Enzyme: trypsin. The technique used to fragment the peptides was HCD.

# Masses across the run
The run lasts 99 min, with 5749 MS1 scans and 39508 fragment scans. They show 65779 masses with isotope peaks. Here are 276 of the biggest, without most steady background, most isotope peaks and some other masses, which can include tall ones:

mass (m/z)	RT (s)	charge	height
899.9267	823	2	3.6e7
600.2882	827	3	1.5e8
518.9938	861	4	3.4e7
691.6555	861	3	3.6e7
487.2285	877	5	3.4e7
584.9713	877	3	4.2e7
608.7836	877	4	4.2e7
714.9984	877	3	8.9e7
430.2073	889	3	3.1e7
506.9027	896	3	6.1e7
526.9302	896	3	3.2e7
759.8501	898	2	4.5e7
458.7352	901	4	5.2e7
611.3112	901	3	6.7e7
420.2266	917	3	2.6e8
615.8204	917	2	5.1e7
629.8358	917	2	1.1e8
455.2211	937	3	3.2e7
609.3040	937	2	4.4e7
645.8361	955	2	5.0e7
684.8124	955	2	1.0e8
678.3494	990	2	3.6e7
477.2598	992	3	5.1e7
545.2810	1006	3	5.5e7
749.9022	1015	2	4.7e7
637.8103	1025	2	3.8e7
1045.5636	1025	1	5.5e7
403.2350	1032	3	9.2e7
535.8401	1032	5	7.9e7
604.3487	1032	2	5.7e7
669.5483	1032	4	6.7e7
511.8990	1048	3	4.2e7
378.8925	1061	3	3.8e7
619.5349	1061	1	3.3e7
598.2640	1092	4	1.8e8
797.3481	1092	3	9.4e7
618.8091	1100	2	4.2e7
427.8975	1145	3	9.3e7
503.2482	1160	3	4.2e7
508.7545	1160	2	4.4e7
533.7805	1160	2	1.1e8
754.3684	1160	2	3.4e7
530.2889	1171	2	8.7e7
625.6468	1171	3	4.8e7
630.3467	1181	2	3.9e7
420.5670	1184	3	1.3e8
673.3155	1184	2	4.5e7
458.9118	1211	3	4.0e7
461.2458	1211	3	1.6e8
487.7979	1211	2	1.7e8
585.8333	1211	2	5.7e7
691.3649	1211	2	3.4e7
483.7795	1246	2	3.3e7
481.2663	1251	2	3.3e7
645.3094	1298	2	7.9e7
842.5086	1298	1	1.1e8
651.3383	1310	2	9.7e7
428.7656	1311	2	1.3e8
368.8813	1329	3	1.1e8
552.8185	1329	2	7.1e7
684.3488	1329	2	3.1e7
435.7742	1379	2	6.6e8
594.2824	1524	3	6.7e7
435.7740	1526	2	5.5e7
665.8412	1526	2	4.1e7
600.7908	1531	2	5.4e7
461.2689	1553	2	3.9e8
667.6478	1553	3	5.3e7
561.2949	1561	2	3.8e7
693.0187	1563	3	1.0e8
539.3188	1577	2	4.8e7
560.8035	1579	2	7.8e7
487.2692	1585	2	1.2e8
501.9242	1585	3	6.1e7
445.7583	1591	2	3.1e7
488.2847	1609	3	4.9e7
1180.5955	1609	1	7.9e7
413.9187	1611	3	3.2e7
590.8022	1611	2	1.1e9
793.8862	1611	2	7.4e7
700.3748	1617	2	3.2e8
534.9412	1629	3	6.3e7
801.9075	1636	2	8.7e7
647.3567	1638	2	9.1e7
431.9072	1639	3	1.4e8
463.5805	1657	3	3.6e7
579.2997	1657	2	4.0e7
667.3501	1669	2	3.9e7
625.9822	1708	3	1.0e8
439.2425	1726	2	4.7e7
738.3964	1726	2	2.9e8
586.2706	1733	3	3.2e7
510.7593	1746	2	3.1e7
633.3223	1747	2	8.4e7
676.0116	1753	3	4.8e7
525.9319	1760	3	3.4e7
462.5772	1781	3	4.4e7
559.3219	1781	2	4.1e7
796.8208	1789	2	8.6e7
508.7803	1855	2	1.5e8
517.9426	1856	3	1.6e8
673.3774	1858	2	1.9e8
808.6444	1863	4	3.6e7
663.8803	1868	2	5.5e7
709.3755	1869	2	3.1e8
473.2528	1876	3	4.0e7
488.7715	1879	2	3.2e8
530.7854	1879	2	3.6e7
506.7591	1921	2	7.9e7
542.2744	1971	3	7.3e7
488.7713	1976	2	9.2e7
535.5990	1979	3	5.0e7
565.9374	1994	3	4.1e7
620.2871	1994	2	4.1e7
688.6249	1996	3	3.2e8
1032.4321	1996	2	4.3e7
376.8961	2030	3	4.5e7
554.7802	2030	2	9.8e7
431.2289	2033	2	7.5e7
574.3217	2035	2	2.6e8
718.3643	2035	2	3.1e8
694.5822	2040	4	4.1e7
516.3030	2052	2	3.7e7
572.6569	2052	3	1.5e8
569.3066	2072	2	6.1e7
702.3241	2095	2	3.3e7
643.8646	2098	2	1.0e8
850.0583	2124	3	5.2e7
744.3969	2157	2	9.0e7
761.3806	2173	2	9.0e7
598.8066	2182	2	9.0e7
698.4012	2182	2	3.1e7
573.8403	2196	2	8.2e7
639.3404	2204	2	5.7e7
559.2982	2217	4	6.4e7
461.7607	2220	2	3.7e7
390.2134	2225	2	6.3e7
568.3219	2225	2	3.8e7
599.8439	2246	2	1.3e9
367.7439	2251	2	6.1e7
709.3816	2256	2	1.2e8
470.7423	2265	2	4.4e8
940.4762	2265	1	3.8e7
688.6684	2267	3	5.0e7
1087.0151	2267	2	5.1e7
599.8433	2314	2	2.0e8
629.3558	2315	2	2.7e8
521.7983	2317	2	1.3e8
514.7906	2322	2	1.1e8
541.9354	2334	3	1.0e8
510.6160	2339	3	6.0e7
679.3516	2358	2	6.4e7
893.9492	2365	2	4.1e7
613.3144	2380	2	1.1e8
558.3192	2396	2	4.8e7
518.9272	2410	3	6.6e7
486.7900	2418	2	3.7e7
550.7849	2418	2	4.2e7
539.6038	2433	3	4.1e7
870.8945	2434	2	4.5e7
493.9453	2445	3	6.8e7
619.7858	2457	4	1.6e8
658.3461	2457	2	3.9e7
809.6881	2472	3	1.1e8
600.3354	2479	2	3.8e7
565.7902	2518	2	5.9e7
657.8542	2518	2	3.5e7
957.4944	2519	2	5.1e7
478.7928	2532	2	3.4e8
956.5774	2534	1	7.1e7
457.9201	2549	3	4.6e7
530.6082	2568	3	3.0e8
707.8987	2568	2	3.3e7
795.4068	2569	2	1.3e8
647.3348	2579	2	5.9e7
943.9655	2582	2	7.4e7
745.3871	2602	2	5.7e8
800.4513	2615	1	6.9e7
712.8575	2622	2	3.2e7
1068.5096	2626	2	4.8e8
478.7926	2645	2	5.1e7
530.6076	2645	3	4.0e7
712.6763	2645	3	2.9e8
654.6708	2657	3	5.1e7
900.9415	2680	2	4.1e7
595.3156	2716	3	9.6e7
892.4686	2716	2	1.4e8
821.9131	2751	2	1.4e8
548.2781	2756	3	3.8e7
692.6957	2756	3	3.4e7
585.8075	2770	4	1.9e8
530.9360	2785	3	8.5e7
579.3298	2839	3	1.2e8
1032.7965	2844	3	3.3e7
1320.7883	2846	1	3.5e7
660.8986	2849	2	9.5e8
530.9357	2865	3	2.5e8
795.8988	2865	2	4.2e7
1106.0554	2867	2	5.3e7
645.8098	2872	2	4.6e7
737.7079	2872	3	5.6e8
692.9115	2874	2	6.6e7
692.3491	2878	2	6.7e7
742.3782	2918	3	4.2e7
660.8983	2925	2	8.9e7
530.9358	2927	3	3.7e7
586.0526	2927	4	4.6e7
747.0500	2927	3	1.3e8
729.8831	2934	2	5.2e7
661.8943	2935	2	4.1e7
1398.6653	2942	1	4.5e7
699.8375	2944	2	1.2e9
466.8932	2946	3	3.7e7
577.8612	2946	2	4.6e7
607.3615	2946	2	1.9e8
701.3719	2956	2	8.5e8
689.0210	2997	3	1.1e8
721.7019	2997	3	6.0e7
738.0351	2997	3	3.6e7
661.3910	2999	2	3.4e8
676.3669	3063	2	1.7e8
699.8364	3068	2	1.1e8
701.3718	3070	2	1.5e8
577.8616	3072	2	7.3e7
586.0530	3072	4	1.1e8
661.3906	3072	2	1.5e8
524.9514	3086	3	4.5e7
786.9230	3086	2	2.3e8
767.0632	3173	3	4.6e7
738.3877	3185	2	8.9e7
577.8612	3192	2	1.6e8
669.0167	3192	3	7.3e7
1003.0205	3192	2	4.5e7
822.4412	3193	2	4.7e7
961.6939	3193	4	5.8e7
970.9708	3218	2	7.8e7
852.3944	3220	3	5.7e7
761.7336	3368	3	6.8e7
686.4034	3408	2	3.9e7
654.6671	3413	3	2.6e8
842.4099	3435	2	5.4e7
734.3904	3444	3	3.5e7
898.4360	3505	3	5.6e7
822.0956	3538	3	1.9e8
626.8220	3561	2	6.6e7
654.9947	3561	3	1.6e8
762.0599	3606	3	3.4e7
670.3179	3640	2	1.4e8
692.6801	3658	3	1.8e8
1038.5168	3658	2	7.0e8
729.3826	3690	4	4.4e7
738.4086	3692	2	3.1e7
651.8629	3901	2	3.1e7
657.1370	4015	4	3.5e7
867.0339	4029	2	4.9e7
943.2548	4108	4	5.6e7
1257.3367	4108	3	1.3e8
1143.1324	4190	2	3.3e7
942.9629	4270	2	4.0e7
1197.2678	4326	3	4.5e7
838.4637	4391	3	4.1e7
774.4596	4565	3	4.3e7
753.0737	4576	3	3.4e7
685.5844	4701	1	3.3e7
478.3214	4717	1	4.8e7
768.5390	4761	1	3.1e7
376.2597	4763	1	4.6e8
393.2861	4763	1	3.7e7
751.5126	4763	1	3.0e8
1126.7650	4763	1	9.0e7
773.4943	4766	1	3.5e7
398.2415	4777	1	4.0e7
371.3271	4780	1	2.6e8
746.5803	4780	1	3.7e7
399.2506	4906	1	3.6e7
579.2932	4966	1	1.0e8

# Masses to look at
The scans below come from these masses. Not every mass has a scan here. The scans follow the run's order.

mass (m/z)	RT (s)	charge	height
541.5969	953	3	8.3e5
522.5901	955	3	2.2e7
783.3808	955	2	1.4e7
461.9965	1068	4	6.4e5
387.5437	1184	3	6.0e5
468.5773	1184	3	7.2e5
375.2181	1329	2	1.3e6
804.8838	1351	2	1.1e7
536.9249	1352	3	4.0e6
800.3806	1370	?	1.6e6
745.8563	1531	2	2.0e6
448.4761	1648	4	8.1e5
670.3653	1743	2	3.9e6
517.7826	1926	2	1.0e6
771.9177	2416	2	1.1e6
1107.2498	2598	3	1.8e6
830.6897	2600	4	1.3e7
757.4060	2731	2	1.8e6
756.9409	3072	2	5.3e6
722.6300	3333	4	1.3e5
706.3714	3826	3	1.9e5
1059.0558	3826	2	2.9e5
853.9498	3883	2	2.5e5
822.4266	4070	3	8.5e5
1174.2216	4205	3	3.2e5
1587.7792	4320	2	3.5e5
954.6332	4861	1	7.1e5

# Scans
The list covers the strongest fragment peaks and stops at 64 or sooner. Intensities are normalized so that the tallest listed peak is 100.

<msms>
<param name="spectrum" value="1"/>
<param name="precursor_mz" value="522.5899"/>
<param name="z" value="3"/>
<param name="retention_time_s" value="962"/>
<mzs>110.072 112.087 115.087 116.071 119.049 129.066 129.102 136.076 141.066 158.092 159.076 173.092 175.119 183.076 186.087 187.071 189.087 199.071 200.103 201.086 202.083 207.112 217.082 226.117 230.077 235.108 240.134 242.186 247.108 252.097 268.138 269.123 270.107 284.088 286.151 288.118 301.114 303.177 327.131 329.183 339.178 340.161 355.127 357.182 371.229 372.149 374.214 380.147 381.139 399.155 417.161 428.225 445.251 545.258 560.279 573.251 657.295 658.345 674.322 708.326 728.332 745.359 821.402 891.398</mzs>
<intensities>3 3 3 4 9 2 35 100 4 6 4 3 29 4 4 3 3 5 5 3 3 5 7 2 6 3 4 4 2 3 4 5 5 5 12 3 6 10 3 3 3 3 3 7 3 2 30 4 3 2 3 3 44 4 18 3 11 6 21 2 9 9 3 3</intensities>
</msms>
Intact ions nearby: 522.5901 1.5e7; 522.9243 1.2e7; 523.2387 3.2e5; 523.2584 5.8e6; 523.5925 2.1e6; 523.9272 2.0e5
Peaks accounted for:
y1 +R 175.119
y2 +Q 303.177
y3 +A 374.214
y4 +A 445.251
y5 +D 560.279
y6 +N 674.322
y7 +A 745.359
b2 +IK 242.186
b3 +E 371.229
b6 +ASE 658.345
b7 +Y 821.402
y1-17 158.092
y2-17 286.151
y4-17 428.225
y6-17 657.295
y7-17 728.332
y8-17 891.398
internal-AS-18 141.066
internal-AS 159.076
internal-EA-28 173.092
internal-EA-18 183.076
internal-AN 186.087
internal-DA 187.071
internal-SE-28 189.087
internal-SE-18 199.071
internal-AQ 200.103
internal-EA 201.086
internal-ND-28 202.083
internal-YA-28 207.112
internal-SE 217.082
internal-ND 230.077
internal-YA 235.108
internal-EAS-18 270.107
internal-EAS 288.118
internal-AND 301.114
internal-KEA 329.183
internal-ANDA 372.149
internal-SEY 380.147
internal-EASE 417.161
imm(R-17) 112.087
imm(Y) 136.076
Proposed peptide: IKEASEYANDAAQR
Assignment confidence: very strong, 98%
Other contenders: nothing close

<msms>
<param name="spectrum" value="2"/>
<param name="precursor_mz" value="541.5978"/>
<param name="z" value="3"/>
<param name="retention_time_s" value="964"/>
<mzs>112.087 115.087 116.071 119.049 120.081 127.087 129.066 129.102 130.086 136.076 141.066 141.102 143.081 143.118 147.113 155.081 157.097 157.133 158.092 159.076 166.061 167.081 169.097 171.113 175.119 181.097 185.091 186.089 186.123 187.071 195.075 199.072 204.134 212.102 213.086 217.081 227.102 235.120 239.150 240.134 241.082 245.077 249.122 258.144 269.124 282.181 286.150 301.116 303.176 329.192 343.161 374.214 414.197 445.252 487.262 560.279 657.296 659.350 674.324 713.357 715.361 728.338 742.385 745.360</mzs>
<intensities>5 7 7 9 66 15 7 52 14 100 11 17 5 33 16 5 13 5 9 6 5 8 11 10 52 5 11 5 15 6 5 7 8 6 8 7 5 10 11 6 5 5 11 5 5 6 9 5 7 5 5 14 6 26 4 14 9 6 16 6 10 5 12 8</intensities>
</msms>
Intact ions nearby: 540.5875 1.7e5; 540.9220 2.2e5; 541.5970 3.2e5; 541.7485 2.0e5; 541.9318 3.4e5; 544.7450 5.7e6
Relative to scan 1, this peptide measures about 57.02 Da heavier. Recurring here: that scan's y1, y2, y3, y4, y5, y6 and y7. Moved by the same mass: that scan's b6 to 715.361.
Peaks accounted for:
y1 +R 175.119
y2 +Q 303.176
y3 +A 374.214
y4 +A 445.252
y5 +D 560.279
y6 +N 674.324
y7 +A 745.360
b1 +(cam)-I 171.113
b6 715.361
y1-17 158.092
y2-17 286.150
y6-17 657.296
y7-17 728.338
b2-17 282.181
b2-18(2+) 141.102
a1 143.118
internal-AA-28 115.087
internal-AS-18 141.066
internal-AA 143.081
internal-AS 159.076
internal-AN 186.089
internal-DA 187.071
internal-SE-18 199.072
internal-SE 217.081
internal-KE-18 240.134
internal-KE 258.144
internal-AND 301.116
imm(R-17) 112.087
imm(Y) 136.076
Proposed peptide: (cam)-IKEASEYANDAAQR
Assignment confidence: moderate, 70%
Other contenders: IK(cam)EASEYANDAAQR - very weak, 15%

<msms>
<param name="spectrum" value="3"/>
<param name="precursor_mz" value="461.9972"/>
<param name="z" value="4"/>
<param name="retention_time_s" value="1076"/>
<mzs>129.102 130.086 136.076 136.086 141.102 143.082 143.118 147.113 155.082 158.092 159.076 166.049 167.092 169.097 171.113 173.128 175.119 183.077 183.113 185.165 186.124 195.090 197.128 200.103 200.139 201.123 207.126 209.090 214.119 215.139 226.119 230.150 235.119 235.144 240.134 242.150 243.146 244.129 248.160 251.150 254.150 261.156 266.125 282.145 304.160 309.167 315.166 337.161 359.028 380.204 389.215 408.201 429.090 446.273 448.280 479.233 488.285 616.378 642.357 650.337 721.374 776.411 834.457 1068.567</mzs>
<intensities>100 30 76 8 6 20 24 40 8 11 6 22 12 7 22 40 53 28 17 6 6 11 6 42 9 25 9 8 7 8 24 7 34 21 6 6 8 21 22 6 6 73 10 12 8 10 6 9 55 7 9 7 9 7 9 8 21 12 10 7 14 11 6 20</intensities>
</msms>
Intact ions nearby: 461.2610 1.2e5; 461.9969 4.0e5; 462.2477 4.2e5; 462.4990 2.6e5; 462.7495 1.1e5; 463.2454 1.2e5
Peaks accounted for:
y1 +K 147.113
y2 +T 248.160
y4 +SL 448.280
y6 +SD 650.337
y7 +A 721.374
y8 +I 834.457
y10 +PH 1068.567
b2 +AQ 200.103
y1-18 129.102
y1-17 130.086
y2-18 230.150
b2-17 183.077
b3-17 282.145
internal-AAA 214.119
internal-VAA 242.150
internal-AGH 266.125
internal-AAGH 337.161
Proposed peptide: AQVAAAAGHPHIASDSLTK
Assignment confidence: strong, 90%
Other contenders: nothing close

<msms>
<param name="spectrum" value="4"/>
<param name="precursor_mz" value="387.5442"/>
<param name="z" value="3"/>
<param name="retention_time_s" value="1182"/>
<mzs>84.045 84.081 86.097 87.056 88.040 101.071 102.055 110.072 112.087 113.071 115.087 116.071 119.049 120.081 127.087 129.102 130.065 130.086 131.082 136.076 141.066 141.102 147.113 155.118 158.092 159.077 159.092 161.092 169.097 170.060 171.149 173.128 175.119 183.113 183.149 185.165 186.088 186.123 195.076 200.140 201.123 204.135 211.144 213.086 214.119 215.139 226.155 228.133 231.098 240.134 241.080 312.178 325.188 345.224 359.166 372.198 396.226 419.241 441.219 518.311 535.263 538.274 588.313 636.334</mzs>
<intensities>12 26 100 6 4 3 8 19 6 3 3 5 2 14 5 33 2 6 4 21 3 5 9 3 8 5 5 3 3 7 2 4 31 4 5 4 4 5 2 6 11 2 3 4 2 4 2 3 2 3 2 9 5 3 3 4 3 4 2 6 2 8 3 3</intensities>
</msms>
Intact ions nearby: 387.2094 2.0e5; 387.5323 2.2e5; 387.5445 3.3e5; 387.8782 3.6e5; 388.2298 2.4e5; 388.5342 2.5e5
Peaks accounted for:
y1 +R 175.119
y2 +H 312.178
y3 +E 441.219
y4 +P 538.274
b2 +PL 211.144
b3 +N 325.188
b4 +A 396.226
y1-17 158.092
a2 183.149
imm(E-18) 84.045
imm(L/I) 86.097
imm(N) 87.056
imm(E) 102.055
imm(H) 110.072
imm(R-17) 112.087
Proposed peptide: PLNANIPEHR
Assignment confidence: very strong, 99%
Other contenders: nothing close

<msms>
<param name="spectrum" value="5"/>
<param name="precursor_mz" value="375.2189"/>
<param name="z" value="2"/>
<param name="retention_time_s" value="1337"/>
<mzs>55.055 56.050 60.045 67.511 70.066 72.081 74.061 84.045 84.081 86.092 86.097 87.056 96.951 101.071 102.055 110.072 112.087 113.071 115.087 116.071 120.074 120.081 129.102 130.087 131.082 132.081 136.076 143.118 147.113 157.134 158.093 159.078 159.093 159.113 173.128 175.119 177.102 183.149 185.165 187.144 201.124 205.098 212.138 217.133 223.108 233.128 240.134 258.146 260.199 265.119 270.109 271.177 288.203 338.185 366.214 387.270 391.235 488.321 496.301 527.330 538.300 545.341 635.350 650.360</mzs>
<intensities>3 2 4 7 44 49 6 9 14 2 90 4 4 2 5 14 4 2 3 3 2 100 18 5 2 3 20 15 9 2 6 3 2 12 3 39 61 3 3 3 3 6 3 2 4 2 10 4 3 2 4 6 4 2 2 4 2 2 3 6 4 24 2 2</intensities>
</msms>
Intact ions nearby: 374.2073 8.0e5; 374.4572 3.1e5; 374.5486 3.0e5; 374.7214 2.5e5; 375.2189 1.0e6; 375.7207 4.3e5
Peaks accounted for:
y1 +R 175.119
y2 +I 288.203
y3 +V 387.270
y4 +T 488.321
y5 +G 545.341
b2 +GF 205.098
y1-17 158.093
y2-17 271.177
y5-18 527.330
a2 177.102
p-18(2+) 366.214
internal-GT-28 131.082
internal-GT 159.078
internal-TV-28 173.128
internal-TV 201.124
internal-GTV-18 240.134
internal-GTV 258.146
imm(V) 72.081
imm(T) 74.061
imm(L/I) 86.097
imm(R-17) 112.087
imm(F) 120.081
Proposed peptide: GFGTVIR
Assignment confidence: moderate, 75%
Other contenders: nothing close

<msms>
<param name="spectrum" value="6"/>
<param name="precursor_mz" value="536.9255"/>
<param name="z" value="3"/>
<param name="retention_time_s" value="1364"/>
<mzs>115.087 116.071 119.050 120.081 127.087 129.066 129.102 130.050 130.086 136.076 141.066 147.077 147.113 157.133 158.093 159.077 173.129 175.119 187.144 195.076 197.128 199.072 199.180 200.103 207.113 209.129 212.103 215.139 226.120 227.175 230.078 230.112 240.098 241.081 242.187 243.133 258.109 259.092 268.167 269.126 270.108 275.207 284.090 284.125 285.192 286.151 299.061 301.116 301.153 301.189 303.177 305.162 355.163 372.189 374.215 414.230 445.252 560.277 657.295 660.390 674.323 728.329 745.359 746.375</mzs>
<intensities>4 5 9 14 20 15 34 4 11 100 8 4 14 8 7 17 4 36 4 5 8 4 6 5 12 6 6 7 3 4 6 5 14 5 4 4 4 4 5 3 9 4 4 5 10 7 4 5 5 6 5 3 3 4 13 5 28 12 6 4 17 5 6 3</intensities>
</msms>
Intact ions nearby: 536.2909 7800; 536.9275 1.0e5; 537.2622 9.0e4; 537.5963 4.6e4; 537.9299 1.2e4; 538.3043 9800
Compared with scan 1, this peptide measures about 43.01 Da heavier. The peaks in common include that scan's y1, y2, y3, y4, y5, y6 and y7. Shifted by that mass: that scan's b2 to 285.192.
Peaks accounted for:
y1 +R 175.119
y2 +Q 303.177
y3 +A 374.215
y4 +A 445.252
y5 +D 560.277
y6 +N 674.323
y7 +A 745.359
b2 +IK(carb) 285.192
y1-17 158.093
y2-17 286.151
y6-17 657.295
y7-17 728.329
b2-17 268.167
internal-AS-18 141.066
internal-AS 159.077
internal-AQ 200.103
internal-ND 230.078
internal-DAA 258.109
internal-AND 301.116
internal-K(carb)E 301.153
internal-K(carb)EA 372.189
imm(Y) 136.076
Proposed peptide: IK(carb)EASEYANDAAQR
Assignment confidence: strong, 85%
Other contenders: (carb)-IKEASEYANDAAQR - very weak, 5%

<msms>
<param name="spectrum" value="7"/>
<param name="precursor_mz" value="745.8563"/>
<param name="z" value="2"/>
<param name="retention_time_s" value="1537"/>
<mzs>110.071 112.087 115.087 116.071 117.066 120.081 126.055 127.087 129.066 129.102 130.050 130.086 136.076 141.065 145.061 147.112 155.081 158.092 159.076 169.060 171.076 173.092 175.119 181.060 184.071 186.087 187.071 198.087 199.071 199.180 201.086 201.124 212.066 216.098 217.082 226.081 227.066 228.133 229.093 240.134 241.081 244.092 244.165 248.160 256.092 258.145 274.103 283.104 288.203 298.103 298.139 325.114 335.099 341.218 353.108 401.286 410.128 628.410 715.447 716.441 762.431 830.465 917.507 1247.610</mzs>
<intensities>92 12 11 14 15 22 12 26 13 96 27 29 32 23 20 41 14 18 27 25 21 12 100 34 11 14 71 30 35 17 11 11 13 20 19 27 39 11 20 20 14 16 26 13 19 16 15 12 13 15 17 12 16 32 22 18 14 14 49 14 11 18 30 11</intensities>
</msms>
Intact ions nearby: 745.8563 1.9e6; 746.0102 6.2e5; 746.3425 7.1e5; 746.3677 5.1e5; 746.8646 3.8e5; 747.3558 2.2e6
Peaks accounted for:
y1 +R 175.119
y2 +L 288.203
y3 +L 401.286
y6 +GAV 628.410
y7 +S 715.447
y8 +D 830.465
y9 +S 917.507
y13 1247.610
b2 +QD 244.092
y1-17 158.092
b2-18 226.081
b2-17 227.066
b3-18 283.104
a2 216.098
internal-GAV 228.133
internal-SGE-18 256.092
internal-SGE 274.103
internal-GAVL 341.218
imm(R-17) 112.087
Proposed peptide: QDGSGESDSGAVLLR
Assignment confidence: very strong, 99%
Other contenders: nothing close

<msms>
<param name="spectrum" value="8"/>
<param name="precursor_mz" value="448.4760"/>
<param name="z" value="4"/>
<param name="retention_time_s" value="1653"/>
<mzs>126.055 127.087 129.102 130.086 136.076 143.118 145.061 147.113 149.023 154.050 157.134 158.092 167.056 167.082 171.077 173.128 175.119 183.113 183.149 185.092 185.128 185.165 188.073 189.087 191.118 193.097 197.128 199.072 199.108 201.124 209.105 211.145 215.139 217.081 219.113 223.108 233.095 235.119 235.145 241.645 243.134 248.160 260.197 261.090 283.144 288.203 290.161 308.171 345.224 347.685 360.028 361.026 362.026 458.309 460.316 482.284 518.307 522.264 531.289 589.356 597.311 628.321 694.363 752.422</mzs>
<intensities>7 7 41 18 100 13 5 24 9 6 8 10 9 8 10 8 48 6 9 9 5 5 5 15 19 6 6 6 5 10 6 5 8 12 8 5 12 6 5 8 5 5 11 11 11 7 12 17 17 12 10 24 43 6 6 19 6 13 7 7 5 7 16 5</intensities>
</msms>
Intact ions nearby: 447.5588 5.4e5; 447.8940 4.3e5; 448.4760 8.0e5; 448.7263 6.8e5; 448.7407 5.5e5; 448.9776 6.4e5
Peaks accounted for:
y1 +R 175.119
y3 +AV 345.224
y4 +H 482.284
y4(2+) 241.645
y5 +D 597.311
y6 +P 694.363
y6(2+) 347.685
b3 +GLH 308.171
b5 +PL 518.307
y1-17 158.092
b3-18 290.161
a2 143.118
Proposed peptide: GLHPLFSESEPDHAVR
Assignment confidence: very strong, 99%
Other contenders: nothing close

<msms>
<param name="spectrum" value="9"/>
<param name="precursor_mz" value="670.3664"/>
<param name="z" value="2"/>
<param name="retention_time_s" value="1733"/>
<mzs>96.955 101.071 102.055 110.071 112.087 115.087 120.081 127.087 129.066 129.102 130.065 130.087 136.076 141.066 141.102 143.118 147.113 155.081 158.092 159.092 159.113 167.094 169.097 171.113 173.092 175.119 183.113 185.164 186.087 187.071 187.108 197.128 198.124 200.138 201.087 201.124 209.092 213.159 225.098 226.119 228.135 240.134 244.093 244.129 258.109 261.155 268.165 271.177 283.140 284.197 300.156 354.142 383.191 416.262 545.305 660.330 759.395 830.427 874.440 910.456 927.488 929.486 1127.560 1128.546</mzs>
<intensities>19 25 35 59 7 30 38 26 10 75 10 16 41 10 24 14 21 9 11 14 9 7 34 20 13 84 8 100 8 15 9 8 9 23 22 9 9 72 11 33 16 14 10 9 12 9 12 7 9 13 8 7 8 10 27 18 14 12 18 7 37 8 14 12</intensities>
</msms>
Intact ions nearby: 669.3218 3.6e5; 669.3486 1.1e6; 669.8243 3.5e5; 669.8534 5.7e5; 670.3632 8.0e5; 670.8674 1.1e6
Peaks accounted for:
y1 +R 175.119
y3 +QI 416.262
y4 +E 545.305
y5 +D 660.330
y6 +V 759.395
y7 +A 830.427
y8 +P 927.488
y10 +AE 1127.560
b2 +LV 213.159
b3 +A 284.197
y1-17 158.092
y2-17 271.177
y8-17 910.456
a2 185.164
internal-PAV 268.165
internal-VAE 300.156
internal-PAVD 383.191
imm(Q) 101.071
imm(E) 102.055
imm(R-17) 112.087
Proposed peptide: LVAEPAVDEQIR
Assignment confidence: very strong, 99%
Other contenders: nothing close

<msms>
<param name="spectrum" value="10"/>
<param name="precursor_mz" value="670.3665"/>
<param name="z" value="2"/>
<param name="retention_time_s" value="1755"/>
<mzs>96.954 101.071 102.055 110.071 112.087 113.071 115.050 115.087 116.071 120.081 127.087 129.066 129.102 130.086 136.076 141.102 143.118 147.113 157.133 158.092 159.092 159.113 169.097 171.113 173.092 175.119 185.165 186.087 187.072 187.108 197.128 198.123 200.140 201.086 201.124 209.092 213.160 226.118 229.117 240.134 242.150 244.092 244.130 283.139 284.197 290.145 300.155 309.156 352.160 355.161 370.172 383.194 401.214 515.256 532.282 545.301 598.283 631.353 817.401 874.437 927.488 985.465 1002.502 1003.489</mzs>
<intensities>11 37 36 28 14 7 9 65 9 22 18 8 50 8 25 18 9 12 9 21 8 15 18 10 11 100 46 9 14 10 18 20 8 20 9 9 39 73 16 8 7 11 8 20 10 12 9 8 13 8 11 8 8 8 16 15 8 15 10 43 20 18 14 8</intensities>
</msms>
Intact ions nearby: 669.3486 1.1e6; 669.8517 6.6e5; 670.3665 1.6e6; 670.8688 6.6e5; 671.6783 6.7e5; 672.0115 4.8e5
The same precursor as scan 9 and at about the same time. Recurring here: scan 9's b2, b3, y1, y4 and y8.
Peaks accounted for:
y1 +R 175.119
y4 +EQI 545.301
y8 927.488
b2 +LV 213.160
b3 +A 284.197
y1-17 158.092
a2 185.165
internal-VAE 300.155
internal-PAVD 383.194
imm(Q) 101.071
imm(E) 102.055
imm(R-17) 112.087
Proposed peptide: LVAEPAVDEQIR
Assignment confidence: strong, 90%
Other contenders: nothing close

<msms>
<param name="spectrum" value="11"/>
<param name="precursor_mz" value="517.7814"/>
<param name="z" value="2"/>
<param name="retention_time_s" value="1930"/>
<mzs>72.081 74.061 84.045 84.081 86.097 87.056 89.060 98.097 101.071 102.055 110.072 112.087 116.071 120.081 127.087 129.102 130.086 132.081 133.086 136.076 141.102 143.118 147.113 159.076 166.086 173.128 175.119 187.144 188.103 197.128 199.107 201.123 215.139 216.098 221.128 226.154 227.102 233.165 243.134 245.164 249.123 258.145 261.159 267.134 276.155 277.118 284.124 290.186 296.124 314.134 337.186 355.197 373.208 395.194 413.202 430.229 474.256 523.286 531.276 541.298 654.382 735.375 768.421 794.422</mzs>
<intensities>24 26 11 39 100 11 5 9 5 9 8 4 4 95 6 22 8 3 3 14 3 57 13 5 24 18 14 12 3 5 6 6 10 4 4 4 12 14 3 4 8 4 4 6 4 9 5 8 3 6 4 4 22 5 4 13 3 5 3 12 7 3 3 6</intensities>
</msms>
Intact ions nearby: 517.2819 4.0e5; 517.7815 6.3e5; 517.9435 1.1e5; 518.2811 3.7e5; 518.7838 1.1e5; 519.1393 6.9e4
Peaks accounted for:
y1 +K 147.113
y2 +E 276.155
b2 +TV 201.123
b3 +G 258.145
b5 +AT 430.229
b6 +T 531.276
y1-18 129.102
y1-17 130.086
a1 74.061
a2 173.128
imm(V) 72.081
imm(E-18) 84.045
imm(K-17) 84.081
imm(L/I) 86.097
imm(N) 87.056
imm(E) 102.055
Proposed peptide: TVGATTLNEK at M+1
Assignment confidence: moderate, 65%
Other contenders: nothing close

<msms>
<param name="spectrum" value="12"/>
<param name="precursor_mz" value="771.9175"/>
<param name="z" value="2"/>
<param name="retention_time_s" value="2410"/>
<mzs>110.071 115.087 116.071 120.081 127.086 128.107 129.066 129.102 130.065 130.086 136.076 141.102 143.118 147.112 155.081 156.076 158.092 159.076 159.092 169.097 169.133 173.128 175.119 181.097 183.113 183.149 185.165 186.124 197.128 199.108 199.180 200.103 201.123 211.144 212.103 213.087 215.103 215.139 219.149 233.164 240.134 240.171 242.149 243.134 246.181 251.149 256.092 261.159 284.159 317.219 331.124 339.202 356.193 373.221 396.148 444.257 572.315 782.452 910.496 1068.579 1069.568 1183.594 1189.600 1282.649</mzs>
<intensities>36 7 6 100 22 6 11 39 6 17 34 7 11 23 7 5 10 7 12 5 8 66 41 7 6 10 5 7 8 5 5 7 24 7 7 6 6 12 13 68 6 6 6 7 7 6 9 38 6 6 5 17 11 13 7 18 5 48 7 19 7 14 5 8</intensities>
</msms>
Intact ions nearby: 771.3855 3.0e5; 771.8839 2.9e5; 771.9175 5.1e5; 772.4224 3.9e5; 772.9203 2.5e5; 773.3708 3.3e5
Peaks accounted for:
y1 +R 175.119
y3 +PT 373.221
y4 +A 444.257
y5 +Q 572.315
y7 +PL 782.452
y10 +GTQ 1068.579
y11 +D 1183.594
b2 +LF 261.159
y1-17 158.092
y3-17 356.193
a2 233.164
internal-AP-28 141.102
internal-GT 159.076
internal-AP 169.097
internal-PT-18 181.097
internal-PL-28 183.149
internal-PT 199.108
internal-QA 200.103
internal-PL 211.144
internal-VD 215.103
internal-LQ 242.149
internal-QPL 339.202
imm(F) 120.081
Proposed peptide: LFVDGTQPLQAPTR
Assignment confidence: very strong, 99%
Other contenders: nothing close

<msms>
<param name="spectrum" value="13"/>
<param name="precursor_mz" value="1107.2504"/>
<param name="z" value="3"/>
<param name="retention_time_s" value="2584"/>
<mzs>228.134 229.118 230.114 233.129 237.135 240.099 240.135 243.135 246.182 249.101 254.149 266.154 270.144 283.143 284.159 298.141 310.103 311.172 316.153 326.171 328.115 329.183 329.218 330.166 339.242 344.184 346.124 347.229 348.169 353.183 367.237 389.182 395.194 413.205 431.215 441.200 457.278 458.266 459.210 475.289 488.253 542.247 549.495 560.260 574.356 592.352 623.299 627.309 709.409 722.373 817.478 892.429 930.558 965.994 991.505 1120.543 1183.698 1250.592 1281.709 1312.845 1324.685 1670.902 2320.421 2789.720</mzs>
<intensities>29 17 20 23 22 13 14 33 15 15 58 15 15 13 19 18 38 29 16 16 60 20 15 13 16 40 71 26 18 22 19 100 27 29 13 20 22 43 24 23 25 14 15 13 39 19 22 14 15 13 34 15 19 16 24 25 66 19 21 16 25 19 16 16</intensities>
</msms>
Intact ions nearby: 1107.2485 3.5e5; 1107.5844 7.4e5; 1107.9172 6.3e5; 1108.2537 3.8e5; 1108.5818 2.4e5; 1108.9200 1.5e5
Peaks accounted for:
y2 +VK 246.182
y3 +T 347.229
y4 +Q 475.289
y5 +V 574.356
y8 +GSV 817.478
y9 +I 930.558
y12 +PGV 1183.698
y12(2+) 592.352
b3 +TIE 344.184
b5 +TD 560.260
y3-18 329.218
y4-18 457.278
y4-17 458.266
b3-18 326.171
b5-18 542.247
internal-PGV 254.149
internal-PTA 270.144
internal-DLS-18 298.141
internal-VQT-18 311.172
internal-DLS 316.153
internal-ETD-18 328.115
internal-VQT 329.183
internal-TDL 330.166
internal-ETD 346.124
internal-PGVI 367.237
internal-DLSP 413.205
internal-IETD 459.210
internal-PTATQQ 627.309
Proposed peptide: TIETDLSPTATQQQHVEEKPGVIGSVVQTVK
Assignment confidence: strong, 90%
Other contenders: nothing close

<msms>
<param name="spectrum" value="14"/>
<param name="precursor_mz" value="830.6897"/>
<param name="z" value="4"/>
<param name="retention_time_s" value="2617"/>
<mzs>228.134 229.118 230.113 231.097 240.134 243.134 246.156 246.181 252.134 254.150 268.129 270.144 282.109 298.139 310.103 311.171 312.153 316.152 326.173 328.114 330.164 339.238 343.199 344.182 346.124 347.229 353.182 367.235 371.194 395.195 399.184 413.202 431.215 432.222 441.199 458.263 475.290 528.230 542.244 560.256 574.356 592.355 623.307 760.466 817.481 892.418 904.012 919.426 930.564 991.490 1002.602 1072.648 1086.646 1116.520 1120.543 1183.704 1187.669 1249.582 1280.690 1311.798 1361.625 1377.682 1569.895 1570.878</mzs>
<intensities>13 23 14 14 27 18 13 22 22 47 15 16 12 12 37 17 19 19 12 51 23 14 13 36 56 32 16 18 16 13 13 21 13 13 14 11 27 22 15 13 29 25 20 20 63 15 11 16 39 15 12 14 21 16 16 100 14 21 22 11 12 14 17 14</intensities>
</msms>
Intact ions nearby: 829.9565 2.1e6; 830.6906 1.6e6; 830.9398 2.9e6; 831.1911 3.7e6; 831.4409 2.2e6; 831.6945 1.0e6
The same neutral mass as scan 13, at another charge. Shared peaks include that scan's y2, y3, y4, y5, y8, y9, y12 and y12(2+).
Peaks accounted for:
y2 +VK 246.181
y3 +T 347.229
y4 +Q 475.290
y5 +V 574.356
y8 +GSV 817.481
y9 +I 930.564
y11 +GV 1086.646
y12 +P 1183.704
y12(2+) 592.355
y13 +K 1311.798
y15 +EE 1569.895
y24(2+) 1280.690
b3 +TIE 344.182
b5 +TD 560.256
y4-17 458.263
b3-18 326.173
b5-18 542.244
internal-PTA-18 252.134
internal-PGV 254.150
internal-PTA 270.144
internal-DLS-18 298.139
internal-TDL-18 312.153
internal-DLS 316.152
internal-ETD-18 328.114
internal-TDL 330.164
internal-GSVV 343.199
internal-ETD 346.124
internal-PGVI 367.235
internal-PTAT 371.194
internal-DLSP 413.202
Proposed peptide: TIETDLSPTATQQQHVEEKPGVIGSVVQTVK
Assignment confidence: strong, 90%
Other contenders: nothing close

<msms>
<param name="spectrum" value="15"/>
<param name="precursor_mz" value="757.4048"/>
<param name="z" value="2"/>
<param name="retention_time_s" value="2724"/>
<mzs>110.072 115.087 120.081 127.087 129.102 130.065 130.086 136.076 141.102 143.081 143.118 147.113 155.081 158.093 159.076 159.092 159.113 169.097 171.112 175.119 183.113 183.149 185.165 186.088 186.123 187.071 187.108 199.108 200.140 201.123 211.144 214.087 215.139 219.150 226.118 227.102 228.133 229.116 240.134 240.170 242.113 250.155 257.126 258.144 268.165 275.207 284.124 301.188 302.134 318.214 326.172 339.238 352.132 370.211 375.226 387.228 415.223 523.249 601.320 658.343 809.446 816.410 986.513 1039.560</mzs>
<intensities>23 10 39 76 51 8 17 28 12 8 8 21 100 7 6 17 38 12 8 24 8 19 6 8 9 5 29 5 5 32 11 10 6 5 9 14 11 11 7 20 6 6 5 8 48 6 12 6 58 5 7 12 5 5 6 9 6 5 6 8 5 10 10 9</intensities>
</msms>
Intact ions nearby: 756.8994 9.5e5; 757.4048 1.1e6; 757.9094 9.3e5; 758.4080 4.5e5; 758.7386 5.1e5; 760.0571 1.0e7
Peaks accounted for:
y1 +K 147.113
y3 +VE 375.226
y5 +PE 601.320
y6 +G 658.343
y8 +GT 816.410
y10 +GL 986.513
b2 +SV 187.108
b3 +D 302.134
b4 +I 415.223
y1-18 129.102
y1-17 130.086
y2-18 258.144
b2-18 169.097
b3-18 284.124
a2 159.113
internal-GLG 228.133
internal-PEV 326.172
Proposed peptide: SVDIIGLGTGPEVEK
Assignment confidence: strong, 90%
Other contenders: nothing close

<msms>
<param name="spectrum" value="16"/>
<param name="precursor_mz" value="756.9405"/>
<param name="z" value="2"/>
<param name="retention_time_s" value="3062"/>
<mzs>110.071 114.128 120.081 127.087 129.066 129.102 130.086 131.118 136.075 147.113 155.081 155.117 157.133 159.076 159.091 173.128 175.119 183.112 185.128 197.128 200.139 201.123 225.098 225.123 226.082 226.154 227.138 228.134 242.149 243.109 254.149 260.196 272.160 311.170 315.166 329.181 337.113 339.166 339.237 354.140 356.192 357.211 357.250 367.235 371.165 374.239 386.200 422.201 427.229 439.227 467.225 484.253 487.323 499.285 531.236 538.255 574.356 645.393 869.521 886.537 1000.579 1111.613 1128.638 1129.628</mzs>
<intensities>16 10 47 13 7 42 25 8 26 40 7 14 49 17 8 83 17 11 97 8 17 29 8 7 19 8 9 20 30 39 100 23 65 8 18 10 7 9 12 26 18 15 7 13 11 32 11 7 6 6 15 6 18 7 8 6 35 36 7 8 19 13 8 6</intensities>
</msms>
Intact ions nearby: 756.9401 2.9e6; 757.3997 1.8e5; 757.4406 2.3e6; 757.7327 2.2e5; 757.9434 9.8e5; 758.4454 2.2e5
Peaks accounted for:
y1 +K 147.113
y2 +L 260.196
y3 +N 374.239
y4 +L 487.323
y5 +S 574.356
y6 +A 645.393
y8 +QL 886.537
y9 +N 1000.579
y10 +Q 1128.638
b2 +IA 185.128
b3 +S 272.160
y1-18 129.102
y1-17 130.086
y3-17 357.211
y10-17 1111.613
b3-18 254.149
b4-18 367.235
a2 157.133
internal-AS 159.076
internal-SI-28 173.128
internal-SI-18 183.112
internal-LN-28 200.139
internal-SI 201.123
internal-LN 228.134
internal-IQ 242.149
internal-QN 243.109
internal-SIQ-18 311.170
internal-SLN 315.166
internal-SIQ 329.181
internal-IQN 356.192
internal-QNQ 371.165
internal-ASLN 386.200
internal-NQLA 427.229
internal-IQNQ 484.253
Proposed peptide: IASIQNQLASLNLK
Assignment confidence: very strong, 99%
Other contenders: nothing close

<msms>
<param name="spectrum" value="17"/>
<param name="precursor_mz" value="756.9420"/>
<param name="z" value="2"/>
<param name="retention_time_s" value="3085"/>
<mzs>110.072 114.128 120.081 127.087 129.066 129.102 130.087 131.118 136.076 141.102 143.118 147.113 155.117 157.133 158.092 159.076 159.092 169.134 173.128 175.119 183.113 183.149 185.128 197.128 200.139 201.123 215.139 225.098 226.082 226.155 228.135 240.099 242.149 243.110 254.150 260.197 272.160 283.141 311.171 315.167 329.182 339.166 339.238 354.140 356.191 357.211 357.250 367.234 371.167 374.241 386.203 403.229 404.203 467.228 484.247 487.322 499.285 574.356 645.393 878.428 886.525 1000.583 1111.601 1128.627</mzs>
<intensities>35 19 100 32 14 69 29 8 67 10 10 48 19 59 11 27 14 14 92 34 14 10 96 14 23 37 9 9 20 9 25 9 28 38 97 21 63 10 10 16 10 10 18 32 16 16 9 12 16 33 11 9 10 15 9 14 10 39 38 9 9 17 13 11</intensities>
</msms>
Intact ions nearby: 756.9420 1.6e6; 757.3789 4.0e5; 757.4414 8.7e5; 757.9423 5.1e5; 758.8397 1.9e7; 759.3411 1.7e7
The same precursor as scan 16 and at about the same time. Recurring here: scan 16's y1, y2, y3, y4, y5, y6, y9 and y10.
Peaks accounted for:
y1 +K 147.113
y2 +L 260.197
y3 +N 374.241
y4 +L 487.322
y5 +S 574.356
y6 +A 645.393
y9 +NQL 1000.583
y10 +Q 1128.627
b2 +IA 185.128
b3 +S 272.160
y1-18 129.102
y1-17 130.087
y3-17 357.211
y10-17 1111.601
b3-18 254.150
b4-18 367.234
a2 157.133
internal-SIQ-18 311.171
internal-SLN 315.167
internal-SIQ 329.182
internal-IQN 356.191
internal-QNQ 371.167
internal-ASLN 386.203
internal-IQNQ 484.247
Proposed peptide: IASIQNQLASLNLK
Assignment confidence: very strong, 99%
Other contenders: nothing close

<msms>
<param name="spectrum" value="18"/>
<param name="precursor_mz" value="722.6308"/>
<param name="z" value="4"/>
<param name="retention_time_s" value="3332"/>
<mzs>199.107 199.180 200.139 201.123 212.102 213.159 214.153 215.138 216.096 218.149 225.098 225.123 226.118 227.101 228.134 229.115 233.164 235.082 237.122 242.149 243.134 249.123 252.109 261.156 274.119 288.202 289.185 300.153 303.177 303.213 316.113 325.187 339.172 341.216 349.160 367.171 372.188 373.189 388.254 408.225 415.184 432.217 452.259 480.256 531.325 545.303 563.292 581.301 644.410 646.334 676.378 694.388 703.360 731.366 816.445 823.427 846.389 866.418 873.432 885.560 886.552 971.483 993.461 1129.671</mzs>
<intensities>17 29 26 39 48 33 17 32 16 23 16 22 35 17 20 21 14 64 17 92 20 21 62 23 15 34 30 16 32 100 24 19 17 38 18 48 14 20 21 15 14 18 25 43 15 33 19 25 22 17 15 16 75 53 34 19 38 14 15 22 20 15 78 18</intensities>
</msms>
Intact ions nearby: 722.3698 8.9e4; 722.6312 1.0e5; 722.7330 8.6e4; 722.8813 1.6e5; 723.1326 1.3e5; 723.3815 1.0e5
Peaks accounted for:
y2 +AK 218.149
y3 +A 289.185
y4 +V 388.254
y6 +EE 646.334
y7 +G 703.360
y8 +I 816.445
b4 367.171
b5 +I 480.256
b6 +T 581.301
b7 +L 694.388
b8 +E 823.427
y2-18 200.139
y2-17 201.123
b3-18 212.102
b4-18 349.160
b6-18 563.292
b7-18 676.378
b18-17(2+) 971.483
a5 452.259
internal-VAA 242.149
internal-IGE 300.153
internal-GEE 316.113
internal-PNI 325.187
internal-GEEV 415.184
Proposed peptide: AASHITLEC(cam)ALQTHPNITIIGEEVAAK
Assignment confidence: strong, 90%
Other contenders: nothing close

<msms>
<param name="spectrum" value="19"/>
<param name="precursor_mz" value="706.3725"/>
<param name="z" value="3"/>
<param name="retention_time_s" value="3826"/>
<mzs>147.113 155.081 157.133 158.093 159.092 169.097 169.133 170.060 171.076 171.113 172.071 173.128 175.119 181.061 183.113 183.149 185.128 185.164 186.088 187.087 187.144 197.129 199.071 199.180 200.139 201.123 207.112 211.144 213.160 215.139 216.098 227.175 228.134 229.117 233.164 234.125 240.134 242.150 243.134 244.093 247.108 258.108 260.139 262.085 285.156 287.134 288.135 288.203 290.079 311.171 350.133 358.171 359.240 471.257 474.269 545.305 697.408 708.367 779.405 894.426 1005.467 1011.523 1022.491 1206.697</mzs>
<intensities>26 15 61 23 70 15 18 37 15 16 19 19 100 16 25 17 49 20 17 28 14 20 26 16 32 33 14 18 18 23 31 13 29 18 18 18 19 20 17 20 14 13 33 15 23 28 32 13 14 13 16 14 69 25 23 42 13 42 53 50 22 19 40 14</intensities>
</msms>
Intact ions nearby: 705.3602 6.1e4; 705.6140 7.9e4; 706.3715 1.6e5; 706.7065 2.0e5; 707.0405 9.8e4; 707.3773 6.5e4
Peaks accounted for:
y1 +R 175.119
y2 +L 288.203
y3 +A 359.240
y4 +D 474.269
y5 +A 545.305
y6 +Y 708.367
y7 +A 779.405
y8 +D 894.426
y9 +Q 1022.491
b2 +AL 185.128
b5 +TNA 471.257
y1-17 158.093
y9-17 1005.467
a2 157.133
internal-AIG 242.150
internal-ADA 258.108
internal-IGN 285.156
internal-TNA 287.134
internal-DAY 350.133
Proposed peptide: ALTNAIGNLNIQDAYADALR
Assignment confidence: very strong, 99%
Other contenders: nothing close

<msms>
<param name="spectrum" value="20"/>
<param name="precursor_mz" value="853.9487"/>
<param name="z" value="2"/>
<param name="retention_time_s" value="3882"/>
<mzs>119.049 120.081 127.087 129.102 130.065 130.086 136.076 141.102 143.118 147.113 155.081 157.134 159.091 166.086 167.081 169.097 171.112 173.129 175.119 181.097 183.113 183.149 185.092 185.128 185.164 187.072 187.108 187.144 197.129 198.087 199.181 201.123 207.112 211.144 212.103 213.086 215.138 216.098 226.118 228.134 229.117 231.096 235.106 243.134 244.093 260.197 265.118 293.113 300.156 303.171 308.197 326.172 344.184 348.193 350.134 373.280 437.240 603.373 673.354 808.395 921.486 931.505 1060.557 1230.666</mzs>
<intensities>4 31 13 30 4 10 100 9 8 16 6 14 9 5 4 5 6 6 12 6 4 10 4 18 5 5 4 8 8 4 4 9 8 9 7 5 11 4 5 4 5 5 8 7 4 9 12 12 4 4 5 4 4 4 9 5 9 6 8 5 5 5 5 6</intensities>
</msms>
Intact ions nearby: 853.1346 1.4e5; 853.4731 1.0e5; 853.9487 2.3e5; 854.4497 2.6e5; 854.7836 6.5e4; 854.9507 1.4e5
Peaks accounted for:
y1 +K 147.113
y2 +L 260.197
y3 +I 373.280
y5 +TE 603.373
y8 +NDV 931.505
y9 +E 1060.557
y11 +GL 1230.666
b2 +LA 185.128
b3 +Y 348.193
y1-18 129.102
y1-17 130.086
a2 157.134
internal-EGL 300.156
internal-TEI-18 326.172
internal-TEI 344.184
internal-YEG 350.134
imm(Y) 136.076
Proposed peptide: LAYEGLENDVTEILK
Assignment confidence: very strong, 99%
Other contenders: nothing close

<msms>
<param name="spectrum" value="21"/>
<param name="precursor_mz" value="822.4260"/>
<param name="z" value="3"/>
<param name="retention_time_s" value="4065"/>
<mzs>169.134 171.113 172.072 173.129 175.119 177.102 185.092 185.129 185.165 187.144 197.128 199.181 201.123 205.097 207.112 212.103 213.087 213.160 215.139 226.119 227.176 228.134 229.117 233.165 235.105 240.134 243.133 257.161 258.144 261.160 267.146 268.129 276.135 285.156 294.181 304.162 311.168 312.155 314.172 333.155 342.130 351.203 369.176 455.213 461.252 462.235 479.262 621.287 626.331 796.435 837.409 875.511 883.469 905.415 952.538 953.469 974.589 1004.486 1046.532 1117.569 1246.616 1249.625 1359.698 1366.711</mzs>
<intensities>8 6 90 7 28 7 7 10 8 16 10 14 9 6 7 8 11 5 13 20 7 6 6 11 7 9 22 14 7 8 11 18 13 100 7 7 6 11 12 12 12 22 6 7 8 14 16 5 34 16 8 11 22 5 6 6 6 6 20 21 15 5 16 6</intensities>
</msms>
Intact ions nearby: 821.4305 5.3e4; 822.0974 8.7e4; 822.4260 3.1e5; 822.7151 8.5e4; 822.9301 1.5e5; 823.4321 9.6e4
Peaks accounted for:
y1 +R 175.119
y2 +E 304.162
y6 837.409
y10 1249.625
b7 905.415
b8 +V 1004.486
Proposed peptide: LRDEPM(ox)FVVLAQNVQEYLER
Assignment confidence: strong, 90%
Other contenders: nothing close

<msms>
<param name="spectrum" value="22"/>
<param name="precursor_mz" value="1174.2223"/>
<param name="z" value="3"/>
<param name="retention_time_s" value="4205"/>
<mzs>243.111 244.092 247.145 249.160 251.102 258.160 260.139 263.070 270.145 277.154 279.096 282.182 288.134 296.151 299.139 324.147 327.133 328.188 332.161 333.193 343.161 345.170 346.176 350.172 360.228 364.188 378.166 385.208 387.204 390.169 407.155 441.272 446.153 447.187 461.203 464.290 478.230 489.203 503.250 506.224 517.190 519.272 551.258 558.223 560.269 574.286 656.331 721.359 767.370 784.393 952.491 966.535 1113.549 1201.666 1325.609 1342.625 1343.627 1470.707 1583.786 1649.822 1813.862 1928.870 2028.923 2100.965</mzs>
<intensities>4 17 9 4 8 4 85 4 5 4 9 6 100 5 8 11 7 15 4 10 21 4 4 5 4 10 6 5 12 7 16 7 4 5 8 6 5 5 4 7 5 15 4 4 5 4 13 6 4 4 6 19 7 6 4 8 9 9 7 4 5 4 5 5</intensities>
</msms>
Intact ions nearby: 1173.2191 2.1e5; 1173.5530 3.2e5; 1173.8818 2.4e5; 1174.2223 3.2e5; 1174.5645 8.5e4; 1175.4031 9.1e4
Peaks accounted for:
y2 +WK 333.193
y3 +W 519.272
y3(2+) 260.139
y4 +H 656.331
y5 +Q 784.393
y8 +SEL 1113.549
y10 +ND 1342.625
y11 +K 1470.707
y12 +I 1583.786
b2 +TW 288.134
b3 +V 387.204
y5-17 767.370
internal-QD 244.092
internal-LY-28 249.160
internal-DY-28 251.102
internal-LY 277.154
internal-DY 279.096
internal-HW-28 296.151
internal-YY-28 299.139
internal-HW 324.147
internal-YY 327.133
internal-YVS-18 332.161
internal-VQD 343.161
internal-SLY-18 346.176
internal-YVS 350.172
internal-SLY 364.188
internal-DYV 378.166
internal-QDY 407.155
internal-TDND 446.153
internal-VQDY 506.224
y10 M+1 1343.627
Proposed peptide: TWVQDYVSLYYATDNDIKNDSELQHWWK at M+3
Assignment confidence: weak, 50%
Other contenders: TWVQDYVSLYYATDN(deam)DIKNDSELQHWWK at M+2 - very weak, 35%

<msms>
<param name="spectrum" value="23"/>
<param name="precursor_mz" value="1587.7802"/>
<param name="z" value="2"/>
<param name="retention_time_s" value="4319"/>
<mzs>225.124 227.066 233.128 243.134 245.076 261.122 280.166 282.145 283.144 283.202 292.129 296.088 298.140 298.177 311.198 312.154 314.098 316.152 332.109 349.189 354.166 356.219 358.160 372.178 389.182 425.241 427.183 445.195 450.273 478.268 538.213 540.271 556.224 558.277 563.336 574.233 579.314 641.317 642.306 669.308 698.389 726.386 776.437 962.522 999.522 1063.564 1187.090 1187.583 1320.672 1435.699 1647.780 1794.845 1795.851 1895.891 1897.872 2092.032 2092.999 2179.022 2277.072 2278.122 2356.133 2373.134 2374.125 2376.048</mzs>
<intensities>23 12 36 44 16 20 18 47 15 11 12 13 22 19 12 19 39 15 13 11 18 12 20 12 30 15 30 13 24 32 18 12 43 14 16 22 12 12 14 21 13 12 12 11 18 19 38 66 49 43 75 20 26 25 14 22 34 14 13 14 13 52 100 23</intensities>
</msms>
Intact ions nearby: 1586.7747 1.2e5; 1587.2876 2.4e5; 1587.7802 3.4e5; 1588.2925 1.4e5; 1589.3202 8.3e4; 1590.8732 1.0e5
Peaks accounted for:
y4 563.336
y6 +NV 776.437
y7 +W 962.522
y8 +T 1063.564
y10 +QE 1320.672
y11 +D 1435.699
y13 +PD 1647.780
y14 +F 1794.845
y15 +T 1895.891
y17 +PV 2092.032
y18 +S 2179.022
b3 +DLE 358.160
internal-PVT-18 280.166
internal-PSP 282.145
internal-PVT 298.177
y14 M+1 1795.851
Proposed peptide: DLEDVIITPSPVTFPDDQETWNVQLFR
Assignment confidence: strong, 90%
Other contenders: nothing close

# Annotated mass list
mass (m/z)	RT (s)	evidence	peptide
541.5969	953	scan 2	(cam)-IKEASEYANDAAQR (site uncertain)
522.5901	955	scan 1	IKEASEYANDAAQR
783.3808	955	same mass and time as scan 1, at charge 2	IKEASEYANDAAQR
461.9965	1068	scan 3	AQVAAAAGHPHIASDSLTK
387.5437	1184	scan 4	PLNANIPEHR
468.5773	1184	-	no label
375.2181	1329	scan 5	GFGTVIR (uncertain)
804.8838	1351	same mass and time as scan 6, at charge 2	IK(carb)EASEYANDAAQR (site uncertain)
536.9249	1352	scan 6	IK(carb)EASEYANDAAQR (site uncertain)
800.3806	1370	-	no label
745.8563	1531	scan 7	QDGSGESDSGAVLLR
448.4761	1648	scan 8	GLHPLFSESEPDHAVR
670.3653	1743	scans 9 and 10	LVAEPAVDEQIR
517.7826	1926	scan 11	TVGATTLNEK at M+1 (uncertain)
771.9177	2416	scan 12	LFVDGTQPLQAPTR
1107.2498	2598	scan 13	TIETDLSPTATQQQHVEEKPGVIGSVVQTVK
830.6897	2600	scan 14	TIETDLSPTATQQQHVEEKPGVIGSVVQTVK
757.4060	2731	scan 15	SVDIIGLGTGPEVEK
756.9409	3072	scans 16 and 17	IASIQNQLASLNLK
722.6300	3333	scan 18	AASHITLEC(cam)ALQTHPNITIIGEEVAAK
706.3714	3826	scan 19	ALTNAIGNLNIQDAYADALR
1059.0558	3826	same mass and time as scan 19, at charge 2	ALTNAIGNLNIQDAYADALR
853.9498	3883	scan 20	LAYEGLENDVTEILK
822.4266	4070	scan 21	LRDEPM(ox)FVVLAQNVQEYLER
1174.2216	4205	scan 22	TWVQDYVSLYYATDNDIKNDSELQHWWK at M+3 (uncertain)
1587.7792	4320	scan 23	DLEDVIITPSPVTFPDDQETWNVQLFR
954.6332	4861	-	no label